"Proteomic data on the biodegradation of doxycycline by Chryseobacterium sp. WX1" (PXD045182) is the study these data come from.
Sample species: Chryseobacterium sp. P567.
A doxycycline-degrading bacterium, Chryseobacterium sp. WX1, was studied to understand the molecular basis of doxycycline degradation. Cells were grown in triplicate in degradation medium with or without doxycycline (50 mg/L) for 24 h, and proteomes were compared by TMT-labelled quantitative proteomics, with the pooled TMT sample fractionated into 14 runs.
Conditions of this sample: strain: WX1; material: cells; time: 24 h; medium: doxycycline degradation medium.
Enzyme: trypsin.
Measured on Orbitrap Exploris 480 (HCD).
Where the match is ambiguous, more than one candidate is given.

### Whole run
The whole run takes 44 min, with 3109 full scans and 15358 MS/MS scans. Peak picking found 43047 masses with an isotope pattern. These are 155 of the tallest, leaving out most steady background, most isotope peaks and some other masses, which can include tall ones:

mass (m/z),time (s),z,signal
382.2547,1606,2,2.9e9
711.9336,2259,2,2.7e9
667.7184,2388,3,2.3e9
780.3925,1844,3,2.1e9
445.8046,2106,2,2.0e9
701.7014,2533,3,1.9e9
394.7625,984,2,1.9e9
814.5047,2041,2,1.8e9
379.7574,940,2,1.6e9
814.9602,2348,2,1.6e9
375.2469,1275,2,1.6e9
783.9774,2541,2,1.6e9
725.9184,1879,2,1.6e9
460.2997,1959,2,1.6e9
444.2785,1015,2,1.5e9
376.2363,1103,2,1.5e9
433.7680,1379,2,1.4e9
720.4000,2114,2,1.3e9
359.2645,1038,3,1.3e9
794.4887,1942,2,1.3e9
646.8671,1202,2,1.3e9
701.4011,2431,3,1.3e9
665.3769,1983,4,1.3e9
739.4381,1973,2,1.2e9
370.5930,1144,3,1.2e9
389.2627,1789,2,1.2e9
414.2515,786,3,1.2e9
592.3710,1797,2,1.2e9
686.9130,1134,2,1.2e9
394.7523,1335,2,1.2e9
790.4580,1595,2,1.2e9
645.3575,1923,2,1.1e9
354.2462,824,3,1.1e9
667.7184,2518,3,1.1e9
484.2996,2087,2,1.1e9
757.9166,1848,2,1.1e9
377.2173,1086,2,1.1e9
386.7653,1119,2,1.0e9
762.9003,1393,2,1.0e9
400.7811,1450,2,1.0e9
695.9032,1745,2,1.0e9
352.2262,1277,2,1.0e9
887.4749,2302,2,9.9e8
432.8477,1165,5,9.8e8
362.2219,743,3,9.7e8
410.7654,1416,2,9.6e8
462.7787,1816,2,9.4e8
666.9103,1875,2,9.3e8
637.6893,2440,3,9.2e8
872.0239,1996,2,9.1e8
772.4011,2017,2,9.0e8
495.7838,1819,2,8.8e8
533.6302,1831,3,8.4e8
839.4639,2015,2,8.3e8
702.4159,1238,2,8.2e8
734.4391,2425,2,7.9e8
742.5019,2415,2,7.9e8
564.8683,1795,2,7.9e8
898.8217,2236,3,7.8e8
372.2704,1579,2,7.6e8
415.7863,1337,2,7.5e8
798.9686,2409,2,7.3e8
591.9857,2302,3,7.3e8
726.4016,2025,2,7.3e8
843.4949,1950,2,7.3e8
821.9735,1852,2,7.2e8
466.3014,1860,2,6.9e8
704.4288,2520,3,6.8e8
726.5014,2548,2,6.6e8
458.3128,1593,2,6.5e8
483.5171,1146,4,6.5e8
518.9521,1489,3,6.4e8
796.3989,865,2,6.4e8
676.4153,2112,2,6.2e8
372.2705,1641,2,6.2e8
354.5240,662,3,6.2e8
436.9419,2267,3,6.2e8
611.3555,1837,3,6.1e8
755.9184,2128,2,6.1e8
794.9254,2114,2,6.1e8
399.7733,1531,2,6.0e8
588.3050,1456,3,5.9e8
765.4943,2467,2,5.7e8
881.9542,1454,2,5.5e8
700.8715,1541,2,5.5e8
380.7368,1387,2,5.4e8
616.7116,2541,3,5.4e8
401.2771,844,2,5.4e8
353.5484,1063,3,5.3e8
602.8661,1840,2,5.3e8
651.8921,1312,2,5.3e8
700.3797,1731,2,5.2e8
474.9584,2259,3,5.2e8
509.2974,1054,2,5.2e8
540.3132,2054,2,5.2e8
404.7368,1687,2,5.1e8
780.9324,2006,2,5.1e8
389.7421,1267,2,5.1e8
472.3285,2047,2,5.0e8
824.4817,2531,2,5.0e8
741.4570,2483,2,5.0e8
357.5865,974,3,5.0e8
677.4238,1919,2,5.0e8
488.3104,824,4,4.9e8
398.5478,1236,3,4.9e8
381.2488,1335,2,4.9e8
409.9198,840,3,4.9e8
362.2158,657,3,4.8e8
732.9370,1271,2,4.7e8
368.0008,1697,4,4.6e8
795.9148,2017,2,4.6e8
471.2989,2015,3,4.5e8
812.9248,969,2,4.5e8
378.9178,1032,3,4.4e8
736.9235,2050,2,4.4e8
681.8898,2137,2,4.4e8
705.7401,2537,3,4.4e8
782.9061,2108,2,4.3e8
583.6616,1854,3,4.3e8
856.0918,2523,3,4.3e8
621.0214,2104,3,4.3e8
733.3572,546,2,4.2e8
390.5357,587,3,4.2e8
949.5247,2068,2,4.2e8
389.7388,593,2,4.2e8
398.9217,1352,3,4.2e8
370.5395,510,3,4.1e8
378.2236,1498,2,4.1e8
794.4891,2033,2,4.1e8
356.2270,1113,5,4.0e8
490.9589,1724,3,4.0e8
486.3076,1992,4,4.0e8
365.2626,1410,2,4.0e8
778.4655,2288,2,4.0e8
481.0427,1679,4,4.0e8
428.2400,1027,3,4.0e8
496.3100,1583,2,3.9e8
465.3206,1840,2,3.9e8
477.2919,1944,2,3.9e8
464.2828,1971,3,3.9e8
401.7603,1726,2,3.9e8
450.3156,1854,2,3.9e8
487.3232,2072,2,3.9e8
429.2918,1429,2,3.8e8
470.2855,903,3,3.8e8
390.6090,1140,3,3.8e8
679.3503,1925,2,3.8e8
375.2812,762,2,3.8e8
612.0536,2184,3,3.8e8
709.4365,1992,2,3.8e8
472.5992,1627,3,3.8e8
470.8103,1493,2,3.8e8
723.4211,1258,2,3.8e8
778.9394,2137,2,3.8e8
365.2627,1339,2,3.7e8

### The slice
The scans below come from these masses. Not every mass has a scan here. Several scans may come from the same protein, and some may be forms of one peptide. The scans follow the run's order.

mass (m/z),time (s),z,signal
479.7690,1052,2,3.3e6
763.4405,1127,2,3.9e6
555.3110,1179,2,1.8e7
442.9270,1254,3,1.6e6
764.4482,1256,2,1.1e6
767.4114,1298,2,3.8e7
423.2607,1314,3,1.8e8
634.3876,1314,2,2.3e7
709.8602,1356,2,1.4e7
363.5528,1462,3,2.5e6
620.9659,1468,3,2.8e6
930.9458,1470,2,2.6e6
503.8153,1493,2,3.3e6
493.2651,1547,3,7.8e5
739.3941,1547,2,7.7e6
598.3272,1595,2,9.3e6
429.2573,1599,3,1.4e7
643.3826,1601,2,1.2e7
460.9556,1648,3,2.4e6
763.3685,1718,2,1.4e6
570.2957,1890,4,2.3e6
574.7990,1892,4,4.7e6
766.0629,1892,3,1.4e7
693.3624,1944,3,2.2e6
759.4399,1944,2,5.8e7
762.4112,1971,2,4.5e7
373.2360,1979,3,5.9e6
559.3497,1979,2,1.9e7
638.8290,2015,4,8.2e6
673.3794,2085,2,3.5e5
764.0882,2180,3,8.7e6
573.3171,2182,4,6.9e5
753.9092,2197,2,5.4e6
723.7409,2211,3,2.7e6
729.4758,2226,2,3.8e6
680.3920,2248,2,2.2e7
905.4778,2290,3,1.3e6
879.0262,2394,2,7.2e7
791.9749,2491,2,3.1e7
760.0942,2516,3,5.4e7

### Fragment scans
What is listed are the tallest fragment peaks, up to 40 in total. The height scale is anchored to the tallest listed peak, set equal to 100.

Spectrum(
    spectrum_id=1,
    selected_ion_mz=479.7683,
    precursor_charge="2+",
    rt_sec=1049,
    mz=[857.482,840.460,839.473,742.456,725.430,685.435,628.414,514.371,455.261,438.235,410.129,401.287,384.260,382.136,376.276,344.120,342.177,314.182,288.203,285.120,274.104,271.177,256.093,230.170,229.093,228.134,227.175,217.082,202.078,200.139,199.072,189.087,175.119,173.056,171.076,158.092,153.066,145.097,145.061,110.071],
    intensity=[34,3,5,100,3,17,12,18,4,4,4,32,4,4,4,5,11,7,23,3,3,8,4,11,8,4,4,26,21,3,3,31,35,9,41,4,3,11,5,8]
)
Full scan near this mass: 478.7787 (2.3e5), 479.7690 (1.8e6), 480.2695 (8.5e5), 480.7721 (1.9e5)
Proposed peptide: TDGGNIILR (confidence 99%)
Ions assigned: y1 = 175.119 | y2 = 288.203 | y3 = 401.287 | y4 = 514.371 | y5 = 628.414 | y6 = 685.435 | y7 = 742.456 | y8 = 857.482 | b2 = 217.082 | b3 = 274.104 | y1-17 = 158.092 | y2-17 = 271.177 | y3-17 = 384.260 | y7-17 = 725.430 | y8-18 = 839.473 | y8-17 = 840.460 | b2-18 = 199.072 | b3-18 = 256.093 | a2 = 189.087 | internal DG-28 = 145.061 | internal DG = 173.056 | internal NI-28 = 200.139 | internal II = 227.175 | internal NI = 228.134 | internal GGN = 229.093 | internal GGNI = 342.177 | internal DGGN = 344.120

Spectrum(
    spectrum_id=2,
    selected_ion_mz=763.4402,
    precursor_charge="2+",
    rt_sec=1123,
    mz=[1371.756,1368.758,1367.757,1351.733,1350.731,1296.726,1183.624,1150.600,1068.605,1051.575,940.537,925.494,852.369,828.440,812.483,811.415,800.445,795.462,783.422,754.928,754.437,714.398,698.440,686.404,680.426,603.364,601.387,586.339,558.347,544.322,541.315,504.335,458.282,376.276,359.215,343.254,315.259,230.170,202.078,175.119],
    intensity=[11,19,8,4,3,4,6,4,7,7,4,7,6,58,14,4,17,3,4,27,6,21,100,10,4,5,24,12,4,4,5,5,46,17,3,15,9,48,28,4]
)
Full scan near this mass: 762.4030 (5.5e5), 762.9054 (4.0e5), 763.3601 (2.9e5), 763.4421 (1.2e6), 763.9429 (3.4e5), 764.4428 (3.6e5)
Proposed peptide: [TMT6plex]-LDQQNPPQK[TMT6plex] (confidence 99%)
Ions assigned: y1 = 376.276 | y2 = 504.335 | y3 = 601.387 | y4 = 698.440 | y5 = 812.483 | y6 = 940.537 | y7 = 1068.605 | y8 = 1183.624 | b1 = 343.254 | b2 = 458.282 | b3 = 586.339 | b4 = 714.398 | b5 = 828.440 | b6 = 925.494 | b8 = 1150.600 | y4-18 = 680.426 | y5-17 = 795.462 | y7-17 = 1051.575 | b5-17 = 811.415 | a1 = 315.259 | a3 = 558.347 | a4 = 686.404 | a5 = 800.445 | precursor-18^2+ = 754.437 | precursor-17^2+ = 754.928 | intact tag = 230.170

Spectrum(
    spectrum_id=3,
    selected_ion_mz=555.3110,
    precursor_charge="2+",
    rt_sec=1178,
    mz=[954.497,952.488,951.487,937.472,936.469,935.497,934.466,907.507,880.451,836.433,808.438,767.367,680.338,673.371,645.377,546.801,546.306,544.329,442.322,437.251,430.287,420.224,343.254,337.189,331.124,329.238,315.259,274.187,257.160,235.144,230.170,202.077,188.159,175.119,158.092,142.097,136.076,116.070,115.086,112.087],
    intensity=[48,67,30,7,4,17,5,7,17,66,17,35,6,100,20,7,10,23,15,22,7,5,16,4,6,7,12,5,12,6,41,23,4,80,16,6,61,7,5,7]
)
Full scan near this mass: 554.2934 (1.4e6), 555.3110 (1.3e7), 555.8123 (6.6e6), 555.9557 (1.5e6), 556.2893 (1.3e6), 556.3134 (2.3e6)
Proposed peptide: [TMT6plex]-LSNEYVR (confidence 99%)
Ions assigned: y1 = 175.119 | y2 = 274.187 | y3 = 437.251 | y5 = 680.338 | y6 = 767.367 | b1 = 343.254 | b2 = 430.287 | b3 = 544.329 | b4 = 673.371 | b5 = 836.433 | b6 = 935.497 | y1-17 = 158.092 | y2-17 = 257.160 | y3-17 = 420.224 | a1 = 315.259 | a4 = 645.377 | a5 = 808.438 | a6 = 907.507 | precursor-18^2+ = 546.306 | precursor-17^2+ = 546.801 | internal SNE = 331.124 | immonium R-17 = 112.087 | immonium Y = 136.076 | intact tag = 230.170

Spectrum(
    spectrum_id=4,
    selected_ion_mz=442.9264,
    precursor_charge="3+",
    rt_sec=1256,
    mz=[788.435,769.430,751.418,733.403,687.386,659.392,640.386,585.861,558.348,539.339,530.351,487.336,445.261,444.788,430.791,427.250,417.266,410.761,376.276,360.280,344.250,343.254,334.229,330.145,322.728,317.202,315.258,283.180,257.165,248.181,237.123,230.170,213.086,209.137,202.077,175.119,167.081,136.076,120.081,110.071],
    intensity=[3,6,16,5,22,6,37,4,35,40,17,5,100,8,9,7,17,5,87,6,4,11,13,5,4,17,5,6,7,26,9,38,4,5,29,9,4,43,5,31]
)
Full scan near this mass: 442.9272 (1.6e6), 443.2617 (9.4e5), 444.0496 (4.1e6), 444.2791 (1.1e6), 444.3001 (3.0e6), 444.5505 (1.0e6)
Proposed peptide: [TMT6plex]-SQIETYK[TMT6plex] (confidence 99%)
Ions assigned: y1 = 376.276 | y2 = 539.339 | y3 = 640.386 | y4 = 769.430 | b1 = 317.202 | b2 = 445.261 | b3 = 558.348 | b4 = 687.386 | b5 = 788.435 | y4-18 = 751.418 | b2-18 = 427.250 | a2 = 417.266 | a3 = 530.351 | a4 = 659.392 | immonium Y = 136.076 | intact tag = 230.170

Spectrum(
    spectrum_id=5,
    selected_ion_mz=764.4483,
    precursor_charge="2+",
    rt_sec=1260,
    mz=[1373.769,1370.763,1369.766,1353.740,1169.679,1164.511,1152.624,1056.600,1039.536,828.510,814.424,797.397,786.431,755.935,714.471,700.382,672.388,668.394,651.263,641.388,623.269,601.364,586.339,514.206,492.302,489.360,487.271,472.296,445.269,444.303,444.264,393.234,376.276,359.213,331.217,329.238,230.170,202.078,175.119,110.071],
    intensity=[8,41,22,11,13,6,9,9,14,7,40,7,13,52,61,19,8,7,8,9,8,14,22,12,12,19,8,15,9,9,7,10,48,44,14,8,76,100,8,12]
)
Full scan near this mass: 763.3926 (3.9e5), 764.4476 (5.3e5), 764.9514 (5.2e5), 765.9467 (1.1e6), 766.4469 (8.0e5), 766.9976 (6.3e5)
Proposed peptide: [TMT6plex]-EINNNPQIK[TMT6plex] (confidence 99%)
Ions assigned: y1 = 376.276 | y2 = 489.360 | y4 = 714.471 | y5 = 828.510 | y7 = 1056.600 | y8 = 1169.679 | b1 = 359.213 | b2 = 472.296 | b3 = 586.339 | b4 = 700.382 | b5 = 814.424 | b7 = 1039.536 | b8 = 1152.624 | b5-17 = 797.397 | a1 = 331.217 | a2 = 444.303 | a4 = 672.388 | a5 = 786.431 | precursor-17^2+ = 755.935 | intact tag = 230.170

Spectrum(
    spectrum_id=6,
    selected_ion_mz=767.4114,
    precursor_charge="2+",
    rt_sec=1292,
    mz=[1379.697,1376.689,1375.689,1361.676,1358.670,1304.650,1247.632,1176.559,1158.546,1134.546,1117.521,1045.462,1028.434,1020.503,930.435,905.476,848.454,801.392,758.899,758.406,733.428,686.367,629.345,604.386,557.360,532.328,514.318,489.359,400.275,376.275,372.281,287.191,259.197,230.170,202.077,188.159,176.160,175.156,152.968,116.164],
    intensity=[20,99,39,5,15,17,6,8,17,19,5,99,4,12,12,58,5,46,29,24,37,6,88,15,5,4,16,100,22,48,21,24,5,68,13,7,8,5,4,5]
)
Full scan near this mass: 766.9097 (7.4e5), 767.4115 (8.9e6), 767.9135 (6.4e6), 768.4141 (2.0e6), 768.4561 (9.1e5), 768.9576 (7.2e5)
Proposed peptide: [TMT6plex]-GINDGDEDIK[TMT6plex] (confidence 99%)
Ions assigned: y1 = 376.275 | y2 = 489.359 | y3 = 604.386 | y4 = 733.428 | y5 = 848.454 | y6 = 905.476 | y7 = 1020.503 | y8 = 1134.546 | y9 = 1247.632 | b1 = 287.191 | b2 = 400.275 | b3 = 514.318 | b4 = 629.345 | b5 = 686.367 | b6 = 801.392 | b7 = 930.435 | b8 = 1045.462 | b9 = 1158.546 | y8-17 = 1117.521 | b8-17 = 1028.434 | a1 = 259.197 | a2 = 372.281 | precursor-18^2+ = 758.406 | precursor-17^2+ = 758.899 | intact tag = 230.170

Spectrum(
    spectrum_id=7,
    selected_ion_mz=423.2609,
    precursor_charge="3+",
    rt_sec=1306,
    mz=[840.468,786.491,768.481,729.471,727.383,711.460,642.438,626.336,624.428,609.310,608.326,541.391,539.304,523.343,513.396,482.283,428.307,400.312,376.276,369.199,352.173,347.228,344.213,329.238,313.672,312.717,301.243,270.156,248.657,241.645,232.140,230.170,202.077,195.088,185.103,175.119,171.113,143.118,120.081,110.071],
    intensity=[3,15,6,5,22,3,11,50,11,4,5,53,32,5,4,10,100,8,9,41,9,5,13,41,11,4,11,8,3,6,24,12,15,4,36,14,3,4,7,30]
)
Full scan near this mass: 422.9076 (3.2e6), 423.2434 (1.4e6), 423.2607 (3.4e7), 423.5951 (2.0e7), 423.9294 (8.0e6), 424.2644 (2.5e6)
Proposed peptide: [TMT6plex]-VVLTSGLHGR (confidence 99%)
Ions assigned: y1 = 175.119 | y2 = 232.140 | y3 = 369.199 | y3^2+ = 185.103 | y4 = 482.283 | y4^2+ = 241.645 | y5 = 539.304 | y5^2+ = 270.156 | y6 = 626.336 | y6^2+ = 313.672 | y7 = 727.383 | y8 = 840.468 | b1 = 329.238 | b2 = 428.307 | b3 = 541.391 | b4 = 642.438 | b5 = 729.471 | b6 = 786.491 | y3-17 = 352.173 | y6-18 = 608.326 | y6-17 = 609.310 | b4-18 = 624.428 | b5-18 = 711.460 | b6-18 = 768.481 | a1 = 301.243 | a2 = 400.312 | a3 = 513.396 | internal GL-28 = 143.118 | internal GL = 171.113 | internal HG = 195.088 | immonium H = 110.071 | intact tag = 230.170

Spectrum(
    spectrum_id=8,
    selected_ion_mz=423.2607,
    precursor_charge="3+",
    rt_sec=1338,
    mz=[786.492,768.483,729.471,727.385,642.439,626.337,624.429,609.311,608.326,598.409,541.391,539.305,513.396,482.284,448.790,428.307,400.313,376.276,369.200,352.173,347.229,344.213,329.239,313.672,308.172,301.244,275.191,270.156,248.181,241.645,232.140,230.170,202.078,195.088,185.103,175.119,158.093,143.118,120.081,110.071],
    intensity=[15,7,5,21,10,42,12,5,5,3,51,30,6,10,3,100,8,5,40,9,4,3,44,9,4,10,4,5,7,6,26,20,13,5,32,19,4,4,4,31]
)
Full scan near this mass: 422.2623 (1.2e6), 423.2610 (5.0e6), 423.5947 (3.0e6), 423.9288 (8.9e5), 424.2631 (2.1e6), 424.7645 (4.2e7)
The same precursor as scan 7. The peaks in common include scan 7's y3^2+, y4, y4^2+, y5, y5^2+, y6, y6^2+ and y7.
Proposed peptide: [TMT6plex]-VVLTSGLHGR (confidence 99%)
Ions assigned: y1 = 175.119 | y2 = 232.140 | y3 = 369.200 | y3^2+ = 185.103 | y4 = 482.284 | y4^2+ = 241.645 | y5 = 539.305 | y5^2+ = 270.156 | y6 = 626.337 | y6^2+ = 313.672 | y7 = 727.385 | b1 = 329.239 | b2 = 428.307 | b3 = 541.391 | b4 = 642.439 | b5 = 729.471 | b6 = 786.492 | y1-17 = 158.093 | y3-17 = 352.173 | y6-18 = 608.326 | y6-17 = 609.311 | b4-18 = 624.429 | b6-18 = 768.483 | a1 = 301.244 | a2 = 400.313 | a3 = 513.396 | internal HG = 195.088 | internal GLH = 308.172 | immonium H = 110.071 | intact tag = 230.170

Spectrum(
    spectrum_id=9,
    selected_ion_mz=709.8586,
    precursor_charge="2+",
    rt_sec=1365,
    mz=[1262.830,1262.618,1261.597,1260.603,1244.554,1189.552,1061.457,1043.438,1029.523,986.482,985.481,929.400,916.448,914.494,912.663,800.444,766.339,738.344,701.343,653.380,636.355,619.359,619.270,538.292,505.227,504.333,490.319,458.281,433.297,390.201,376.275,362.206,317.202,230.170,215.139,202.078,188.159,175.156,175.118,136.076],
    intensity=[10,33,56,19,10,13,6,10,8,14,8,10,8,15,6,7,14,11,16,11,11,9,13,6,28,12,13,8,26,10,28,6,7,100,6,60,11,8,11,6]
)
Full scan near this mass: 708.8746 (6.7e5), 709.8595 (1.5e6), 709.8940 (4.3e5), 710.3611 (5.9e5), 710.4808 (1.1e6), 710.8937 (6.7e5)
Proposed peptide: [TMT6plex]-C[Carbamidomethyl]DNFYNK[TMT6plex] (confidence 99%)
Ions assigned: y1 = 376.275 | y2 = 490.319 | y3 = 653.380 | y4 = 800.444 | y5 = 914.494 | y6 = 1029.523 | b1 = 390.201 | b2 = 505.227 | b3 = 619.270 | b4 = 766.339 | b5 = 929.400 | b6 = 1043.438 | y3-17 = 636.355 | a1 = 362.206 | a4 = 738.344 | precursor-17^2+ = 701.343 | immonium Y = 136.076 | intact tag = 230.170

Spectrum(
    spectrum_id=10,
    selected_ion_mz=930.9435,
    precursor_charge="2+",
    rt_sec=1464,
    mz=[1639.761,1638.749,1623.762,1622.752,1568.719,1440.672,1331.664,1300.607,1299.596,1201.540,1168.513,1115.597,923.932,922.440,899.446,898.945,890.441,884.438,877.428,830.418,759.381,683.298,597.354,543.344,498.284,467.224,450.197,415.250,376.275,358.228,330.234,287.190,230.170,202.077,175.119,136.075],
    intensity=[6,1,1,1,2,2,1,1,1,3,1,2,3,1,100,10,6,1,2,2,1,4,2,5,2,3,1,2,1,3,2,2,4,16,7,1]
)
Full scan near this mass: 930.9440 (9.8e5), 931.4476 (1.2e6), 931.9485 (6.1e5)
Proposed peptide: [TMT6plex]-GAGM[Oxidation]VSSTLESEYER (confidence 90%)
Ions assigned: y1 = 175.119 | y3 = 467.224 | y5 = 683.298 | y11 = 1299.596 | b1 = 287.190 | b2 = 358.228 | b3 = 415.250 | y3-17 = 450.197 | b4-64 = 498.284 | b5-64 = 597.354 | a2 = 330.234 | precursor-64^2+ = 898.945 | precursor-17^2+ = 922.440 | immonium Y = 136.075 | intact tag = 230.170 | y11 M+1 = 1300.607

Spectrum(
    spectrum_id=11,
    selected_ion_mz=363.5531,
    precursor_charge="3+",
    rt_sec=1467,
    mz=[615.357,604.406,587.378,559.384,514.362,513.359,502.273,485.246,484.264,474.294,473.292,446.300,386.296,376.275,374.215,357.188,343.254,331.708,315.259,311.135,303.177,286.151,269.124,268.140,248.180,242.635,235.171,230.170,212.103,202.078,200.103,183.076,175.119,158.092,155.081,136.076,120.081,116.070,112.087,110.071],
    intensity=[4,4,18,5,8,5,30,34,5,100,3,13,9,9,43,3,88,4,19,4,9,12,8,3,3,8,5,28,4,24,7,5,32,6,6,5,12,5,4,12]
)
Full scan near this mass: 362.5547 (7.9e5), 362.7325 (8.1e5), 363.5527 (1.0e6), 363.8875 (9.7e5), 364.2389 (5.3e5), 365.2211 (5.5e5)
Proposed peptide: [TMT6plex]-LMIQAQR (confidence 95%)
Ions assigned: y1 = 175.119 | y2 = 303.177 | y3 = 374.215 | y4 = 502.273 | y5 = 615.357 | b1 = 343.254 | b2 = 474.294 | b3 = 587.378 | y1-17 = 158.092 | y2-17 = 286.151 | y3-17 = 357.188 | y4-18 = 484.264 | y4-17 = 485.246 | a1 = 315.259 | a2 = 446.300 | a3 = 559.384 | internal QA = 200.103 | immonium R-17 = 112.087 | intact tag = 230.170

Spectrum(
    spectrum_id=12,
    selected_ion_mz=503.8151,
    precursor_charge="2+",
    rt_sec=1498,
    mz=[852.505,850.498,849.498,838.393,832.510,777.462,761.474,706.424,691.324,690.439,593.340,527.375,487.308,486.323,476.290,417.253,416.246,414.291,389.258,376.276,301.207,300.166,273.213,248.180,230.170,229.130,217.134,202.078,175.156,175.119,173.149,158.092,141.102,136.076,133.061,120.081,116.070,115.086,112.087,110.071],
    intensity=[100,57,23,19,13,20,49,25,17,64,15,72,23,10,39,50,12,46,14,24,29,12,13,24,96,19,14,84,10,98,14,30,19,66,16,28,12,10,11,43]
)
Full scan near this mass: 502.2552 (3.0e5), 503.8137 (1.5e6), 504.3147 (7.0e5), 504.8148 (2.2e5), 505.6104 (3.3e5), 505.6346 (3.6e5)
Proposed peptide: [TMT6plex]-ALIYAAR (confidence 99%)
Ions assigned: y1 = 175.119 | y5 = 593.340 | y6 = 706.424 | b1 = 301.207 | b2 = 414.291 | b3 = 527.375 | b4 = 690.439 | b5 = 761.474 | b6 = 832.510 | y1-17 = 158.092 | y2-17 = 229.130 | y3-17 = 300.166 | a1 = 273.213 | immonium R-17 = 112.087 | immonium Y = 136.076 | intact tag = 230.170

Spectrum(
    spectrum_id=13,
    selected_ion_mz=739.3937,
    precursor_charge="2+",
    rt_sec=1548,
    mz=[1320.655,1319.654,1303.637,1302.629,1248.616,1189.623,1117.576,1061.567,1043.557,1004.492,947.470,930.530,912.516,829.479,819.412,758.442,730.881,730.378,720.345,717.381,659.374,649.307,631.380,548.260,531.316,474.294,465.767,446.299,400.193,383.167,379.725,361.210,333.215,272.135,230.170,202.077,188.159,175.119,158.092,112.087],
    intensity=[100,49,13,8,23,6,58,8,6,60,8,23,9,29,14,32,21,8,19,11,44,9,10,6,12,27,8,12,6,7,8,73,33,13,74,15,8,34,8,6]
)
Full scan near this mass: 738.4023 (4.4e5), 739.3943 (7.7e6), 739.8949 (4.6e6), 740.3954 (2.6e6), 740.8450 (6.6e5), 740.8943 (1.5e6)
Proposed peptide: [TMT6plex]-MIGQVATMQNR (confidence 99%)
Ions assigned: y1 = 175.119 | y4 = 548.260 | y5 = 649.307 | y6 = 720.345 | y7 = 819.412 | y8 = 947.470 | y9 = 1004.492 | y10 = 1117.576 | b1 = 361.210 | b2 = 474.294 | b3 = 531.316 | b4 = 659.374 | b5 = 758.442 | b6 = 829.479 | b7 = 930.530 | b8 = 1061.567 | b9 = 1189.623 | y1-17 = 158.092 | y2-17 = 272.135 | y3-17 = 400.193 | b7-18 = 912.516 | b8-18 = 1043.557 | a1 = 333.215 | a2 = 446.299 | a4 = 631.380 | precursor-17^2+ = 730.881 | immonium R-17 = 112.087 | intact tag = 230.170

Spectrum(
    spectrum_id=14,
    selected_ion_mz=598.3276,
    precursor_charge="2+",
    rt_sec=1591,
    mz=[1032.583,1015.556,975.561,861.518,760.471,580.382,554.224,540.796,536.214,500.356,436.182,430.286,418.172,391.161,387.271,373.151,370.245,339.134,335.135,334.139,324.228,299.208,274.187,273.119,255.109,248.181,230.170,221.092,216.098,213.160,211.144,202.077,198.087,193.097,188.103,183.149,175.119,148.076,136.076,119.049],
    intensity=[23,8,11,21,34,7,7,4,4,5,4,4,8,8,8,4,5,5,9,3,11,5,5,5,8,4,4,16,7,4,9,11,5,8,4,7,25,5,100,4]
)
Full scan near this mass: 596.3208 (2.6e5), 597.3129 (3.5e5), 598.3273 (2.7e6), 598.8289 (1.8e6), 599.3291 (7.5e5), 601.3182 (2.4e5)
Proposed peptide: YGNTYPILVR (confidence 99%)
Ions assigned: y1 = 175.119 | y2 = 274.187 | y3 = 387.271 | y4 = 500.356 | y5^2+ = 299.208 | y6 = 760.471 | y7 = 861.518 | y8 = 975.561 | y9 = 1032.583 | b2 = 221.092 | b3 = 335.135 | b4 = 436.182 | y3-17 = 370.245 | y5-17 = 580.382 | y9-17 = 1015.556 | b4-18 = 418.172 | a2 = 193.097 | internal PI-28 = 183.149 | internal NT-28 = 188.103 | internal NT-18 = 198.087 | internal PI = 211.144 | internal LV = 213.160 | internal NT = 216.098 | internal GNT-18 = 255.109 | internal GNT = 273.119 | internal PIL = 324.228 | immonium Y = 136.076

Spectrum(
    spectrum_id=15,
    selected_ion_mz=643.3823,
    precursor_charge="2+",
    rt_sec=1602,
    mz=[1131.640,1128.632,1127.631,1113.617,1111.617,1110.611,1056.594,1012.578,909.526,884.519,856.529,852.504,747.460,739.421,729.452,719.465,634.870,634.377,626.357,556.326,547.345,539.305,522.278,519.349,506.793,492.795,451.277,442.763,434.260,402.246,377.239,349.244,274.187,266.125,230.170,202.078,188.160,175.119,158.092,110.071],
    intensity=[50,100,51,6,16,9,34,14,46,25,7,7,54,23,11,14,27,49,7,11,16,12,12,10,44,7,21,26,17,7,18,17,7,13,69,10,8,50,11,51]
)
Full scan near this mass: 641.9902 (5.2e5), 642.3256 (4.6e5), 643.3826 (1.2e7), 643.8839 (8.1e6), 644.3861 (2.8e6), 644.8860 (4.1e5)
Proposed peptide: [TMT6plex]-FGISIHQVR (confidence 99%)
Ions assigned: y1 = 175.119 | y2 = 274.187 | y3 = 402.246 | y4 = 539.305 | y6 = 739.421 | y7 = 852.504 | y8 = 909.526 | b1 = 377.239 | b2 = 434.260 | b3 = 547.345 | b4 = 634.377 | b5 = 747.460 | b6 = 884.519 | b6^2+ = 442.763 | b7 = 1012.578 | b7^2+ = 506.793 | b8^2+ = 556.326 | y1-17 = 158.092 | y4-17 = 522.278 | b5-18 = 729.452 | a1 = 349.244 | a3 = 519.349 | a5 = 719.465 | a6 = 856.529 | precursor-17^2+ = 634.870 | internal HQ = 266.125 | immonium H = 110.071 | intact tag = 230.170

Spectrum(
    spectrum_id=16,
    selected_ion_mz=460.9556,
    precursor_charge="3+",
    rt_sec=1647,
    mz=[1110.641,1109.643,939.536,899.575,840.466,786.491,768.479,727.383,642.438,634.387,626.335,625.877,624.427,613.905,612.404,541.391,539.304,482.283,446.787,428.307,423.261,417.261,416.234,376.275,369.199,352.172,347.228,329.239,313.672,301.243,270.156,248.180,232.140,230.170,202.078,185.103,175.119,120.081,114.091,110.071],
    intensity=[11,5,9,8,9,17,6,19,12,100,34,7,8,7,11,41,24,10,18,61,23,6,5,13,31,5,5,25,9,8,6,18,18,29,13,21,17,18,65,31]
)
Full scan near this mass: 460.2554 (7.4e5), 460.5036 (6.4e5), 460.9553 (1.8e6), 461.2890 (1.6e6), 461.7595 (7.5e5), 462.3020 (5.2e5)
Compared with scan 7, the neutral mass is about 113.08 Da heavier. Recurring here: that scan's b1, b2, b3, b4 and b6. Moved by the same mass: that scan's y3 to 482.283 (y4 here), y7 to 840.466 (y8 here).
Proposed peptide: [TMT6plex]-VVLTSGLHGRI (confidence 99%)
Ions assigned: y4 = 482.283 | y8 = 840.466 | b1 = 329.239 | b2 = 428.307 | b3 = 541.391 | b4 = 642.438 | b6 = 786.491 | b7 = 899.575 | y1-18 = 114.091 | b4-18 = 624.427 | b6-18 = 768.479 | a1 = 301.243 | immonium H = 110.071 | intact tag = 230.170

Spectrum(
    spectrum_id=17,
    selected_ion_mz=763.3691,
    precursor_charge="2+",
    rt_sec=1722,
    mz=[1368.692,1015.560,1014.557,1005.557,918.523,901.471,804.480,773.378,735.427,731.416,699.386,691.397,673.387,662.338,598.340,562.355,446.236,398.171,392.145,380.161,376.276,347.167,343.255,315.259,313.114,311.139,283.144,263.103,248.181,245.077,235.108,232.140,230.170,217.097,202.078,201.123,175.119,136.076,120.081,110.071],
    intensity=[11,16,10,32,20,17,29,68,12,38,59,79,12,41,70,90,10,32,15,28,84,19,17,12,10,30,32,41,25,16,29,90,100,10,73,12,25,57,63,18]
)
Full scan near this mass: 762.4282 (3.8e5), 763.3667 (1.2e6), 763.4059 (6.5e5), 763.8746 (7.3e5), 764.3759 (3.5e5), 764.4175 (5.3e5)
Proposed peptide: FDEESNLEWK[TMT6plex] (confidence 99%)
Ions assigned: y1 = 376.276 | y2 = 562.355 | y3 = 691.397 | y4 = 804.480 | y5 = 918.523 | y6 = 1005.557 | b2 = 263.103 | b3 = 392.145 | y3-18 = 673.387 | a2 = 235.108 | immonium F = 120.081 | intact tag = 230.170

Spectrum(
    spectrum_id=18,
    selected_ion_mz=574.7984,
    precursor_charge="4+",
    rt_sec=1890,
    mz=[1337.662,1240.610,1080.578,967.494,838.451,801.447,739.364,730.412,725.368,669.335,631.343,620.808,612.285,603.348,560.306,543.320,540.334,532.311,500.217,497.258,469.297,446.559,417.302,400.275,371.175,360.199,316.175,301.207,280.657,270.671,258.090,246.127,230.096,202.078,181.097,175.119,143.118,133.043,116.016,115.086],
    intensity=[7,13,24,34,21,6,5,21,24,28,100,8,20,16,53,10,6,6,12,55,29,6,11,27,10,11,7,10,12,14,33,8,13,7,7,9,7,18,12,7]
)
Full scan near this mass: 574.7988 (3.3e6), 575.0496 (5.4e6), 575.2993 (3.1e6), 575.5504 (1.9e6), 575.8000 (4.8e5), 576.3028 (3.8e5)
Proposed peptide: [TMT6plex]-AVC[Carbamidomethyl]AVAGTPC[Carbamidomethyl]IEIIDHGQR (confidence 99%)
Ions assigned: y1 = 175.119 | y3 = 360.199 | y4 = 497.258 | y5 = 612.285 | y6 = 725.368 | y7 = 838.451 | y8 = 967.494 | y9 = 1080.578 | y10 = 1240.610 | y10^2+ = 620.808 | y11 = 1337.662 | y11^2+ = 669.335 | y11^3+ = 446.559 | b1 = 301.207 | b2 = 400.275 | b3 = 560.306 | b4 = 631.343 | b5 = 730.412 | b6 = 801.447 | y13-18^2+ = 739.364 | a3 = 532.311 | a4 = 603.348 | internal PC[Carbamidomethyl]-28 = 230.096 | internal PC[Carbamidomethyl] = 258.090 | internal PC[Carbamidomethyl]I = 371.175 | internal PC[Carbamidomethyl]IE = 500.217 | immonium C(cam) = 133.043

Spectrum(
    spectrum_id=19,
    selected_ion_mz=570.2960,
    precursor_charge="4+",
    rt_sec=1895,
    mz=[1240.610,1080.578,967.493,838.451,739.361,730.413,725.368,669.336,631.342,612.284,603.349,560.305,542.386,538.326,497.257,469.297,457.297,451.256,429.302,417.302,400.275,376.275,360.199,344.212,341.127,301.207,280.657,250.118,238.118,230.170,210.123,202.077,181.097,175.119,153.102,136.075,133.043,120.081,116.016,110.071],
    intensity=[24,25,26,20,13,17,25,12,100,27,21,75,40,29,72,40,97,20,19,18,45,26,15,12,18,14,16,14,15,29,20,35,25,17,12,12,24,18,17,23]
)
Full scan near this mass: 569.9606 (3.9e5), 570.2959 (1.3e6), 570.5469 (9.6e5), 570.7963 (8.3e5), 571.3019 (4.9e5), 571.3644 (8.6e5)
Compared with scan 18, this peptide measures about 18.01 Da lighter. Recurring here: that scan's y4, y5, y6, y7, y8, y9, y10 and y11^2+.
Proposed peptide: [TMT6plex]-AVC[Carbamidomethyl]AVAGT[Dehydrated]PC[Carbamidomethyl]IEIIDHGQR (confidence 85%)
Ions assigned: y1 = 175.119 | y3 = 360.199 | y4 = 497.257 | y5 = 612.284 | y6 = 725.368 | y7 = 838.451 | y8 = 967.493 | y9 = 1080.578 | y10 = 1240.610 | y11^2+ = 669.336 | y13^2+ = 739.361 | b1 = 301.207 | b2 = 400.275 | b3 = 560.305 | b4 = 631.342 | b5 = 730.413 | a4 = 603.349 | internal T[Dehydrated]P-28 = 153.102 | internal T[Dehydrated]P = 181.097 | internal GT[Dehydrated]P = 238.118 | internal T[Dehydrated]PC[Carbamidomethyl] = 341.127 | immonium H = 110.071 | immonium C(cam) = 133.043 | intact tag = 230.170

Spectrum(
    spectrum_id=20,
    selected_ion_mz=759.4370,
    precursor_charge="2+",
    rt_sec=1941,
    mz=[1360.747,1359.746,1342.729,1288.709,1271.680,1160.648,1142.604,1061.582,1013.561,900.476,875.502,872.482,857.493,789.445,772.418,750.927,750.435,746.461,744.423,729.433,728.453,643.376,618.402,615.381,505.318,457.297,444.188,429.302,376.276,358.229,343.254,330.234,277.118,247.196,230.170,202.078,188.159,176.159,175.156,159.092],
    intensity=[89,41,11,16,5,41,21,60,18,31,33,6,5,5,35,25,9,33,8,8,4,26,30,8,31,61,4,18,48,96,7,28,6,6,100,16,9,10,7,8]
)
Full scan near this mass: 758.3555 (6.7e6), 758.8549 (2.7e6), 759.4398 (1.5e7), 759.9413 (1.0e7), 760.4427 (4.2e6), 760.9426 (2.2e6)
Proposed peptide: [TMT6plex]-QVWEQLEK[TMT6plex] (confidence 98%)
Ions assigned: y1 = 376.276 | y2 = 505.318 | y3 = 618.402 | y4 = 746.461 | y5 = 875.502 | y6 = 1061.582 | y7 = 1160.648 | b1 = 358.229 | b2 = 457.297 | b3 = 643.376 | b4 = 772.418 | b5 = 900.476 | b6 = 1013.561 | b7 = 1142.604 | y4-18 = 728.453 | y4-17 = 729.433 | y5-18 = 857.493 | a1 = 330.234 | a2 = 429.302 | a3 = 615.381 | a4 = 744.423 | a5 = 872.482 | precursor-18^2+ = 750.435 | precursor-17^2+ = 750.927 | internal WEQ = 444.188 | immonium W = 159.092 | intact tag = 230.170

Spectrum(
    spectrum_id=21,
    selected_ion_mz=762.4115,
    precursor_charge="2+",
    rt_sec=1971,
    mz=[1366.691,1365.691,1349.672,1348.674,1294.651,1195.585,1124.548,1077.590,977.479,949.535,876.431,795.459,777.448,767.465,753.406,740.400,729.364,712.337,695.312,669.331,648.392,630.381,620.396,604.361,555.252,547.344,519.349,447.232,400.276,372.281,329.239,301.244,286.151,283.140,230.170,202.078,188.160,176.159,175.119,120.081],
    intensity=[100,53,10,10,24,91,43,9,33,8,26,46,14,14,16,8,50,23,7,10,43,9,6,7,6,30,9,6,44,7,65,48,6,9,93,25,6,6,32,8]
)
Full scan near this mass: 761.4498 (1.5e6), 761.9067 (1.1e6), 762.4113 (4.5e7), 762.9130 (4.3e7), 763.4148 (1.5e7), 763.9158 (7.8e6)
Proposed peptide: [TMT6plex]-VAFTFPGQGSQR (confidence 99%)
Ions assigned: y1 = 175.119 | y4 = 447.232 | y7 = 729.364 | y8 = 876.431 | y9 = 977.479 | y10 = 1124.548 | y11 = 1195.585 | b1 = 329.239 | b2 = 400.276 | b3 = 547.344 | b4 = 648.392 | b5 = 795.459 | b7 = 949.535 | b8 = 1077.590 | y2-17 = 286.151 | y7-17 = 712.337 | b4-18 = 630.381 | b5-18 = 777.448 | a1 = 301.244 | a2 = 372.281 | a3 = 519.349 | a4 = 620.396 | a5 = 767.465 | precursor-18^2+ = 753.406 | internal PGQ = 283.140 | internal PGQGSQ = 555.252 | immonium F = 120.081 | intact tag = 230.170

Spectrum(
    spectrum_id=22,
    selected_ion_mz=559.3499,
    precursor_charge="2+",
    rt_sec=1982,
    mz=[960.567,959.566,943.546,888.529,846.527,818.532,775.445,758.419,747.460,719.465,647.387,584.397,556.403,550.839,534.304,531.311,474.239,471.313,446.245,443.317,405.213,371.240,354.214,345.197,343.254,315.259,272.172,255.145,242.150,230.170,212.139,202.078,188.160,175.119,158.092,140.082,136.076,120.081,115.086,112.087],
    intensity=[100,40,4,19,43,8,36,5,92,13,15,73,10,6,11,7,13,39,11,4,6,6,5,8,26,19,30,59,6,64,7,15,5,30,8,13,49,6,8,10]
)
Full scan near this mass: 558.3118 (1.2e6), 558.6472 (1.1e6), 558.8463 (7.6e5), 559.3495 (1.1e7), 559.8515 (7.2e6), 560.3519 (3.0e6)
Proposed peptide: [TMT6plex]-LQLYVPR (confidence 99%)
Ions assigned: y1 = 175.119 | y2 = 272.172 | y3 = 371.240 | y4 = 534.304 | y5 = 647.387 | y6 = 775.445 | b1 = 343.254 | b2 = 471.313 | b3 = 584.397 | b4 = 747.460 | b5 = 846.527 | y1-17 = 158.092 | y2-17 = 255.145 | y3-17 = 354.214 | y6-17 = 758.419 | a1 = 315.259 | a2 = 443.317 | a3 = 556.403 | a4 = 719.465 | a5 = 818.532 | precursor-17^2+ = 550.839 | internal QL = 242.150 | internal QLY = 405.213 | immonium R-17 = 112.087 | immonium Y = 136.076 | intact tag = 230.170

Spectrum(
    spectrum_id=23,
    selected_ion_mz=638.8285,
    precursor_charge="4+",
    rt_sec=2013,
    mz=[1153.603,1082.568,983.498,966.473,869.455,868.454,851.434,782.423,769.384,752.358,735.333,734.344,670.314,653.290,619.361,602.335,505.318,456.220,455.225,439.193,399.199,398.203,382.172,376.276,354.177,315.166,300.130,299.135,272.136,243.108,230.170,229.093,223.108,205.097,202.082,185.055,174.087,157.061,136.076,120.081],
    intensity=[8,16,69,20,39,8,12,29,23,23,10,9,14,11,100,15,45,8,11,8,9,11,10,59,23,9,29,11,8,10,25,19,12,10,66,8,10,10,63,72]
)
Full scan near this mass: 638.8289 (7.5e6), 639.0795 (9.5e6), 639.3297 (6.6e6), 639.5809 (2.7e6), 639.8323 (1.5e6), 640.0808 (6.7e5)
Proposed peptide: SNLGPSNVVFGVGGNAVNSYNEK[TMT6plex] (confidence 99%)
Ions assigned: y1 = 376.276 | y2 = 505.318 | y3 = 619.361 | y4 = 782.423 | y5 = 869.455 | y6 = 983.498 | y7 = 1082.568 | y8 = 1153.603 | b2 = 202.082 | b3 = 315.166 | b7 = 670.314 | b8 = 769.384 | b9 = 868.454 | y3-17 = 602.335 | y6-17 = 966.473 | b2-17 = 185.055 | b4-18 = 354.177 | b7-17 = 653.290 | b8-17 = 752.358 | a2 = 174.087 | precursor^3+ = 851.434 | internal FG = 205.097 | internal GGN = 229.093 | internal GNA = 243.108 | internal PSN = 299.135 | internal GGNA = 300.130 | internal PSNV = 398.203 | internal NAVN = 399.199 | immonium F = 120.081 | immonium Y = 136.076 | intact tag = 230.170

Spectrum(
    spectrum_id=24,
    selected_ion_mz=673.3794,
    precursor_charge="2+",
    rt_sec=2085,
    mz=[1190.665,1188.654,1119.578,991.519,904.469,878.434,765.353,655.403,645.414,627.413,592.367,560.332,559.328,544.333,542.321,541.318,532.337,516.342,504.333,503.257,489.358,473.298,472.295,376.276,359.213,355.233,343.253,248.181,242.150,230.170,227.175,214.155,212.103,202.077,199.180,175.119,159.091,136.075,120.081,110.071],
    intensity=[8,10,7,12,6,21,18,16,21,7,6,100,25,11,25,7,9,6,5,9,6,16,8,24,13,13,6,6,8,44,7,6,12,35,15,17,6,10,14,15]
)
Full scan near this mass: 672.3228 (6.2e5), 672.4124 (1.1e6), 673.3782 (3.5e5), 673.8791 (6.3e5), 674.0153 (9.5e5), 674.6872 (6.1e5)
Proposed peptide: LIQIIFDEAQR (confidence 99%)
Ions assigned: y1 = 175.119 | y4 = 503.257 | y6 = 765.353 | y7 = 878.434 | y8 = 991.519 | y9 = 1119.578 | b2 = 227.175 | b3 = 355.233 | a2 = 199.180 | immonium F = 120.081

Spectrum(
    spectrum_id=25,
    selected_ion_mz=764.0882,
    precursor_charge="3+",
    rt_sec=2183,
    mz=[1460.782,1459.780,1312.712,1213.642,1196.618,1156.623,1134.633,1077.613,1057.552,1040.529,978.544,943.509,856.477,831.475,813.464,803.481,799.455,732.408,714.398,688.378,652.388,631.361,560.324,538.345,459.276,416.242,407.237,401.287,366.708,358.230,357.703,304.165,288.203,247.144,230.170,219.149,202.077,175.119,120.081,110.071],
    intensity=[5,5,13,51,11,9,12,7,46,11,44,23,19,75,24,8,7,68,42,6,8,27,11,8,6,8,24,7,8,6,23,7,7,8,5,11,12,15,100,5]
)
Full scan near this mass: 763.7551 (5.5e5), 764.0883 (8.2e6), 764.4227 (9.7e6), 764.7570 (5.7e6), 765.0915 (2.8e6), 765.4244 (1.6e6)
Proposed peptide: [TMT6plex]-QTTATVFVGVNSGFNHLIR (confidence 99%)
Ions assigned: y1 = 175.119 | y2 = 288.203 | y3 = 401.287 | y4 = 538.345 | y5 = 652.388 | y6 = 799.455 | y7 = 856.477 | y8 = 943.509 | y9 = 1057.552 | y10 = 1156.623 | y11 = 1213.642 | y12 = 1312.712 | y13 = 1459.780 | b1 = 358.230 | b2 = 459.276 | b3 = 560.324 | b4 = 631.361 | b5 = 732.408 | b6 = 831.475 | b7 = 978.544 | b8 = 1077.613 | b9 = 1134.633 | y9-17 = 1040.529 | y11-17 = 1196.618 | b5-18 = 714.398 | b6-18 = 813.464 | a6 = 803.481 | internal VF-28 = 219.149 | internal VF = 247.144 | internal FVG = 304.165 | immonium H = 110.071 | immonium F = 120.081 | intact tag = 230.170 | y13 M+1 = 1460.782

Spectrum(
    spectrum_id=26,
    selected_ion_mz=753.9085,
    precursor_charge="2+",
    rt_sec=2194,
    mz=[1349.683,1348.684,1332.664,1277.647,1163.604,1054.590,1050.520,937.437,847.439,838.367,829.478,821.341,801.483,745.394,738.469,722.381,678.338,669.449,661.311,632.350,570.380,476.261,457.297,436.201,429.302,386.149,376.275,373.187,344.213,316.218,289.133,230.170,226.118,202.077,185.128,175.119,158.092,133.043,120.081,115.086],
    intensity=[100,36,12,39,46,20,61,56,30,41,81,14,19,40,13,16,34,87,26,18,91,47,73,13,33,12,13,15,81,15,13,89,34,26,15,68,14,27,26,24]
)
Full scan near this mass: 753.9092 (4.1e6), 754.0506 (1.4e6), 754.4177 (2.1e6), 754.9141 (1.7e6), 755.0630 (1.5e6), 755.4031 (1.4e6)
Proposed peptide: [TMT6plex]-NLLVC[Carbamidomethyl]PQFMR (confidence 99%)
Ions assigned: y1 = 175.119 | y5 = 678.338 | y6 = 838.367 | y7 = 937.437 | y8 = 1050.520 | y9 = 1163.604 | b1 = 344.213 | b2 = 457.297 | b3 = 570.380 | b4 = 669.449 | b5 = 829.478 | b7 = 1054.590 | y1-17 = 158.092 | y2-17 = 289.133 | y3-17 = 436.201 | y5-17 = 661.311 | y6-17 = 821.341 | a1 = 316.218 | a2 = 429.302 | a5 = 801.483 | precursor-17^2+ = 745.394 | internal PQ = 226.118 | internal LVC[Carbamidomethyl] = 373.187 | internal C[Carbamidomethyl]PQ = 386.149 | immonium F = 120.081 | immonium C(cam) = 133.043 | intact tag = 230.170

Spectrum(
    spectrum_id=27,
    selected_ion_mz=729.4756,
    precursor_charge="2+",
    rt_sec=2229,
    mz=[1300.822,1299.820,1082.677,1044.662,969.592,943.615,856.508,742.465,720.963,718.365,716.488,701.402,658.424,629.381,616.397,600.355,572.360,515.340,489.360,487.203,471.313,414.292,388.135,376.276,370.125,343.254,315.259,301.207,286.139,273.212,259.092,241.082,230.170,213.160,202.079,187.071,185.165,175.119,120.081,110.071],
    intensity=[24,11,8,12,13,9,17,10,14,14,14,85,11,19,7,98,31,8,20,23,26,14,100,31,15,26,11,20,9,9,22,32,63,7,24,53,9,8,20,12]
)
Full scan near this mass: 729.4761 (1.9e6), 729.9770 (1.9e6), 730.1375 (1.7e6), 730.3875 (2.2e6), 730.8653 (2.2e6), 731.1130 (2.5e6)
Proposed peptide: [TMT6plex]-ALTNINILK[TMT6plex] (confidence 99%)
Ions assigned: y1 = 376.276 | y2 = 489.360 | y4 = 716.488 | y6 = 943.615 | y7 = 1044.662 | b1 = 301.207 | b2 = 414.292 | b3 = 515.340 | b4 = 629.381 | b5 = 742.465 | b6 = 856.508 | b7 = 969.592 | b8 = 1082.677 | a1 = 273.212 | precursor-17^2+ = 720.963 | intact tag = 230.170

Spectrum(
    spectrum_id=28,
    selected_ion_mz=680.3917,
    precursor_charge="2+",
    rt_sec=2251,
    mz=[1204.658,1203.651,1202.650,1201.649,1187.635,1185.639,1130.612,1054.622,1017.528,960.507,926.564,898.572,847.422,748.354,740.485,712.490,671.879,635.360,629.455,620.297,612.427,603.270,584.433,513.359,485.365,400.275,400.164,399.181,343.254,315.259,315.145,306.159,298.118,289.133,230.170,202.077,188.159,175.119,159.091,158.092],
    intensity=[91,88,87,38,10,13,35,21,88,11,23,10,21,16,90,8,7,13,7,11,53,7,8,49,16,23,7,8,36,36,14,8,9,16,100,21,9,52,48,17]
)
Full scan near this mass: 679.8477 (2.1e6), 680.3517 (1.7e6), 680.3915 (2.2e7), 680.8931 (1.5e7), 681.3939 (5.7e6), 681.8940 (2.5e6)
Proposed peptide: [TMT6plex]-LGLVQWQMR (confidence 99%)
Ions assigned: y1 = 175.119 | y2 = 306.159 | y4 = 620.297 | y5 = 748.354 | y6 = 847.422 | y7 = 960.507 | y8 = 1017.528 | b1 = 343.254 | b2 = 400.275 | b3 = 513.359 | b4 = 612.427 | b5 = 740.485 | b6 = 926.564 | b7 = 1054.622 | y1-17 = 158.092 | y2-17 = 289.133 | y4-17 = 603.270 | a1 = 315.259 | a3 = 485.365 | a4 = 584.433 | a5 = 712.490 | a6 = 898.572 | precursor-17^2+ = 671.879 | internal QW = 315.145 | immonium W = 159.091 | intact tag = 230.170

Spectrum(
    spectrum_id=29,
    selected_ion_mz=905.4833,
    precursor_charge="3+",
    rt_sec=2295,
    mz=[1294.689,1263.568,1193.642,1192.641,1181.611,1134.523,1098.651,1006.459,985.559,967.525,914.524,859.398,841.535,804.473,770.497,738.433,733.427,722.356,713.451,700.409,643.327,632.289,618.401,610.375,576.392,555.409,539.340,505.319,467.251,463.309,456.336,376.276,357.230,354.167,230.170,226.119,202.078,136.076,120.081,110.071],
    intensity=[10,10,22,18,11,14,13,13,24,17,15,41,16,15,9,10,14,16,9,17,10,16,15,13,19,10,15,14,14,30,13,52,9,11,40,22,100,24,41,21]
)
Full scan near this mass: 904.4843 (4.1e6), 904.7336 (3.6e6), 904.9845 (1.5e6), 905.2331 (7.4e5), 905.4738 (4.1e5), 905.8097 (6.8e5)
Proposed peptide: [TMT6plex]-NSPDTDFQQQILIASNHLSK[TMT6plex] (confidence 90%)
Ions assigned: y1 = 376.276 | y2 = 463.309 | y3 = 576.392 | y4 = 713.451 | y4^2+ = 357.230 | y6 = 914.524 | y7 = 985.559 | y8 = 1098.651 | b4 = 643.327 | b6 = 859.398 | b7 = 1006.459 | b8 = 1134.523 | immonium H = 110.071 | immonium F = 120.081 | intact tag = 230.170

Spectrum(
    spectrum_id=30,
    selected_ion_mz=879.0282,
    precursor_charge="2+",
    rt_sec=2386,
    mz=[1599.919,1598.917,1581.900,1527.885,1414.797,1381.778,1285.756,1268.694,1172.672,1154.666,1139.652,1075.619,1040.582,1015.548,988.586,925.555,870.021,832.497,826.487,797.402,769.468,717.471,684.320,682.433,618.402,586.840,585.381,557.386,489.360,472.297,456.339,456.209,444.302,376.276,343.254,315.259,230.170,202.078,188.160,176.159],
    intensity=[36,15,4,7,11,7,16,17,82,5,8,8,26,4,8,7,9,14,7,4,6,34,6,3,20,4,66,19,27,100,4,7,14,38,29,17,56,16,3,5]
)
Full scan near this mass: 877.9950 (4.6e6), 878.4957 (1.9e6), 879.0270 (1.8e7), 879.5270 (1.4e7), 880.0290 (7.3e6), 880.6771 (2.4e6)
Proposed peptide: [TMT6plex]-LELPSGVDVEIK[TMT6plex] (confidence 99%)
Ions assigned: y1 = 376.276 | y2 = 489.360 | y3 = 618.402 | y4 = 717.471 | y5 = 832.497 | y7 = 988.586 | y8 = 1075.619 | y9 = 1172.672 | y9^2+ = 586.840 | y10 = 1285.756 | y11 = 1414.797 | b1 = 343.254 | b2 = 472.297 | b3 = 585.381 | b4 = 682.433 | b5 = 769.468 | b6 = 826.487 | b7 = 925.555 | b8 = 1040.582 | b9 = 1139.652 | b10 = 1268.694 | b11 = 1381.778 | y9-18 = 1154.666 | a1 = 315.259 | a2 = 444.302 | a3 = 557.386 | precursor-18^2+ = 870.021 | internal PSGVD = 456.209 | intact tag = 230.170

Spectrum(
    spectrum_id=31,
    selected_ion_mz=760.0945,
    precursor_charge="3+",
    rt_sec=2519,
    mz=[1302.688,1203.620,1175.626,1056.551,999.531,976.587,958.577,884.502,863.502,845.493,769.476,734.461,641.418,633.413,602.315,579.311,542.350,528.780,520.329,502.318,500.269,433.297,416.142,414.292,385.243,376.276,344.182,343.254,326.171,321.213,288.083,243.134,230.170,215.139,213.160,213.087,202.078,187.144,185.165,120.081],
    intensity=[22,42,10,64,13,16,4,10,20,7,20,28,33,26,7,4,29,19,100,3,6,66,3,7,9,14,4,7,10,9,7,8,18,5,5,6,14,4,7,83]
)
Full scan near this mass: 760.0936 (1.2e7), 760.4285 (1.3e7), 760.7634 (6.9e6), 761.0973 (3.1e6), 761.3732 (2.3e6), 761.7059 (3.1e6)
Proposed peptide: [TMT6plex]-IAQVQDDGFVIETLSGK[TMT6plex] (confidence 99%)
Ions assigned: y1 = 376.276 | y2 = 433.297 | y3 = 520.329 | y4 = 633.413 | y5 = 734.461 | y6 = 863.502 | y7 = 976.587 | b1 = 343.254 | b2 = 414.292 | b3 = 542.350 | b4 = 641.418 | b5 = 769.476 | b6 = 884.502 | b7 = 999.531 | b8 = 1056.551 | b9 = 1203.620 | b10 = 1302.688 | y3-18 = 502.318 | y6-18 = 845.493 | y7-18 = 958.577 | a9 = 1175.626 | internal VI-28 = 185.165 | internal TL-28 = 187.144 | internal VI = 213.160 | internal TL = 215.139 | internal IE = 243.134 | internal DDG = 288.083 | internal IET-18 = 326.171 | internal IET = 344.182 | internal QDDG = 416.142 | immonium F = 120.081 | intact tag = 230.170

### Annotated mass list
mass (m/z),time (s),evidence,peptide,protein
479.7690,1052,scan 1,TDGGNIILR,T9SS type A sorting domain-containing protein (A0A411DSN7)
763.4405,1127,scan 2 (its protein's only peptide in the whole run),[TMT6plex]-LDQQNPPQK[TMT6plex],G-D-S-L family lipolytic protein (A0A411DM09) (rests on one peptide)
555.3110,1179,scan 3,[TMT6plex]-LSNEYVR,ppk1
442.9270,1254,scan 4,[TMT6plex]-SQIETYK[TMT6plex],ppk1
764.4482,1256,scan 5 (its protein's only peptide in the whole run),[TMT6plex]-EINNNPQIK[TMT6plex],RagB/SusD family nutrient uptake outer membrane protein (A0AAD0YV40) (rests on one peptide)
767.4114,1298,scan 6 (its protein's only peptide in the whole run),[TMT6plex]-GINDGDEDIK[TMT6plex],rlmN (rests on one peptide)
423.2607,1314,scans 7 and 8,[TMT6plex]-VVLTSGLHGR,yajC
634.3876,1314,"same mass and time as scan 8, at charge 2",[TMT6plex]-VVLTSGLHGR,yajC
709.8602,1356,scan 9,[TMT6plex]-C[Carbamidomethyl]DNFYNK[TMT6plex],rfbC
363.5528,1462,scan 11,[TMT6plex]-LMIQAQR,SDR family NAD(P)-dependent oxidoreductase (A0A411DKQ0)
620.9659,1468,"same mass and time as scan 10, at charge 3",[TMT6plex]-GAGM[Oxidation]VSSTLESEYER,SDR family NAD(P)-dependent oxidoreductase (A0A411DKQ0)
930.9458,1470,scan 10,[TMT6plex]-GAGM[Oxidation]VSSTLESEYER,SDR family NAD(P)-dependent oxidoreductase (A0A411DKQ0)
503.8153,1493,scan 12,[TMT6plex]-ALIYAAR,ppk1
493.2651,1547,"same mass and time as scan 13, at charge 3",[TMT6plex]-MIGQVATMQNR,SDR family NAD(P)-dependent oxidoreductase (A0A411DKQ0)
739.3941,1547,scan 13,[TMT6plex]-MIGQVATMQNR,SDR family NAD(P)-dependent oxidoreductase (A0A411DKQ0)
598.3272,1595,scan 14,YGNTYPILVR,lysA
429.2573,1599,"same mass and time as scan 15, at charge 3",[TMT6plex]-FGISIHQVR,lysA
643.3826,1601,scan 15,[TMT6plex]-FGISIHQVR,lysA
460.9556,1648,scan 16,[TMT6plex]-VVLTSGLHGRI,yajC
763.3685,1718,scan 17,FDEESNLEWK[TMT6plex],ppk1
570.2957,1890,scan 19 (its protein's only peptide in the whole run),[TMT6plex]-AVC[Carbamidomethyl]AVAGT[Dehydrated]PC[Carbamidomethyl]IEIIDHGQR,DUF4280 domain-containing protein (A0A411DJJ9) (rests on one peptide)
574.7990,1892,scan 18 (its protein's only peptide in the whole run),[TMT6plex]-AVC[Carbamidomethyl]AVAGTPC[Carbamidomethyl]IEIIDHGQR,DUF4280 domain-containing protein (A0A411DJJ9) (rests on one peptide)
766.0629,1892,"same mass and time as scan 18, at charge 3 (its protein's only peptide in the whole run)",[TMT6plex]-AVC[Carbamidomethyl]AVAGTPC[Carbamidomethyl]IEIIDHGQR,DUF4280 domain-containing protein (A0A411DJJ9) (rests on one peptide)
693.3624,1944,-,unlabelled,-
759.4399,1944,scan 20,[TMT6plex]-QVWEQLEK[TMT6plex],SDR family NAD(P)-dependent oxidoreductase (A0A411DKQ0)
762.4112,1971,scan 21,[TMT6plex]-VAFTFPGQGSQR,SDR family NAD(P)-dependent oxidoreductase (A0A411DKQ0)
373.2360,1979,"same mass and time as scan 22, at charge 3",[TMT6plex]-LQLYVPR,a variant or close relative of rfbC
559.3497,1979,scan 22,[TMT6plex]-LQLYVPR,a variant or close relative of rfbC
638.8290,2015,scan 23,SNLGPSNVVFGVGGNAVNSYNEK[TMT6plex],T9SS type A sorting domain-containing protein (A0A411DSN7)
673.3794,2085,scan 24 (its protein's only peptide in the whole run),LIQIIFDEAQR,TetR/AcrR family transcriptional regulator (A0A411DQC8) (rests on one peptide)
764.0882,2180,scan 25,[TMT6plex]-QTTATVFVGVNSGFNHLIR,lysA
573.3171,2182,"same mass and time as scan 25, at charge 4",[TMT6plex]-QTTATVFVGVNSGFNHLIR,lysA
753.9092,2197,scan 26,[TMT6plex]-NLLVC[Carbamidomethyl]PQFMR,ppk1
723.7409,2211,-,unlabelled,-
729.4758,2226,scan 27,[TMT6plex]-ALTNINILK[TMT6plex],lysA
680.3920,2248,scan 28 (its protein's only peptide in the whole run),[TMT6plex]-LGLVQWQMR,GNAT family N-acetyltransferase (A0AAD0YS47) (rests on one peptide)
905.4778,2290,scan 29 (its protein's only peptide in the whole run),[TMT6plex]-NSPDTDFQQQILIASNHLSK[TMT6plex],Tetratricopeptide repeat protein (A0A411DST0) (rests on one peptide)
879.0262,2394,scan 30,[TMT6plex]-LELPSGVDVEIK[TMT6plex],rpsJ
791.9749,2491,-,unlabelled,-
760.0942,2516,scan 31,[TMT6plex]-IAQVQDDGFVIETLSGK[TMT6plex],yajC

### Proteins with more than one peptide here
- Scans 1 and 23: 2 peptides of T9SS type A sorting domain-containing protein (EU348_20210, A0A411DSN7, Chryseobacterium indologenes). These scans cover residues 81-89 and 234-256 of its 657 residues.
- Scans 3, 4, 12, 17 and 26: 5 peptides of Polyphosphate kinase (ppk1, A0A411DJF4, Chryseobacterium indologenes). These scans cover residues 384-390, 405-414, 506-515, 661-667 and 675-681 of its 690 residues.
- Scans 7, 8, 16 and 31: 3 peptides of Sec translocon accessory complex subunit YajC (yajC, A0A411DI28, Chryseobacterium indologenes). These scans cover residues 56-82 of its 119 residues.
- Scans 9 and 22: 2 peptides of dTDP-4-dehydrorhamnose 3,5-epimerase (rfbC, A0AAD0YSL5, Chryseobacterium indologenes) or of its close relatives.
- Scans 10, 11, 13, 20 and 21: 5 peptides of SDR family NAD(P)-dependent oxidoreductase (EU348_06880, A0A411DKQ0, Chryseobacterium indologenes). These scans cover residues 556-563, 598-608, 1180-1191, 1588-1594 and 2292-2306 of its 2341 residues.
- Scans 14, 15, 25 and 27: 4 peptides of Diaminopimelate decarboxylase (lysA, A0A411DP86, Chryseobacterium indologenes). These scans cover residues 49-57, 124-133, 155-163 and 280-298 of its 401 residues.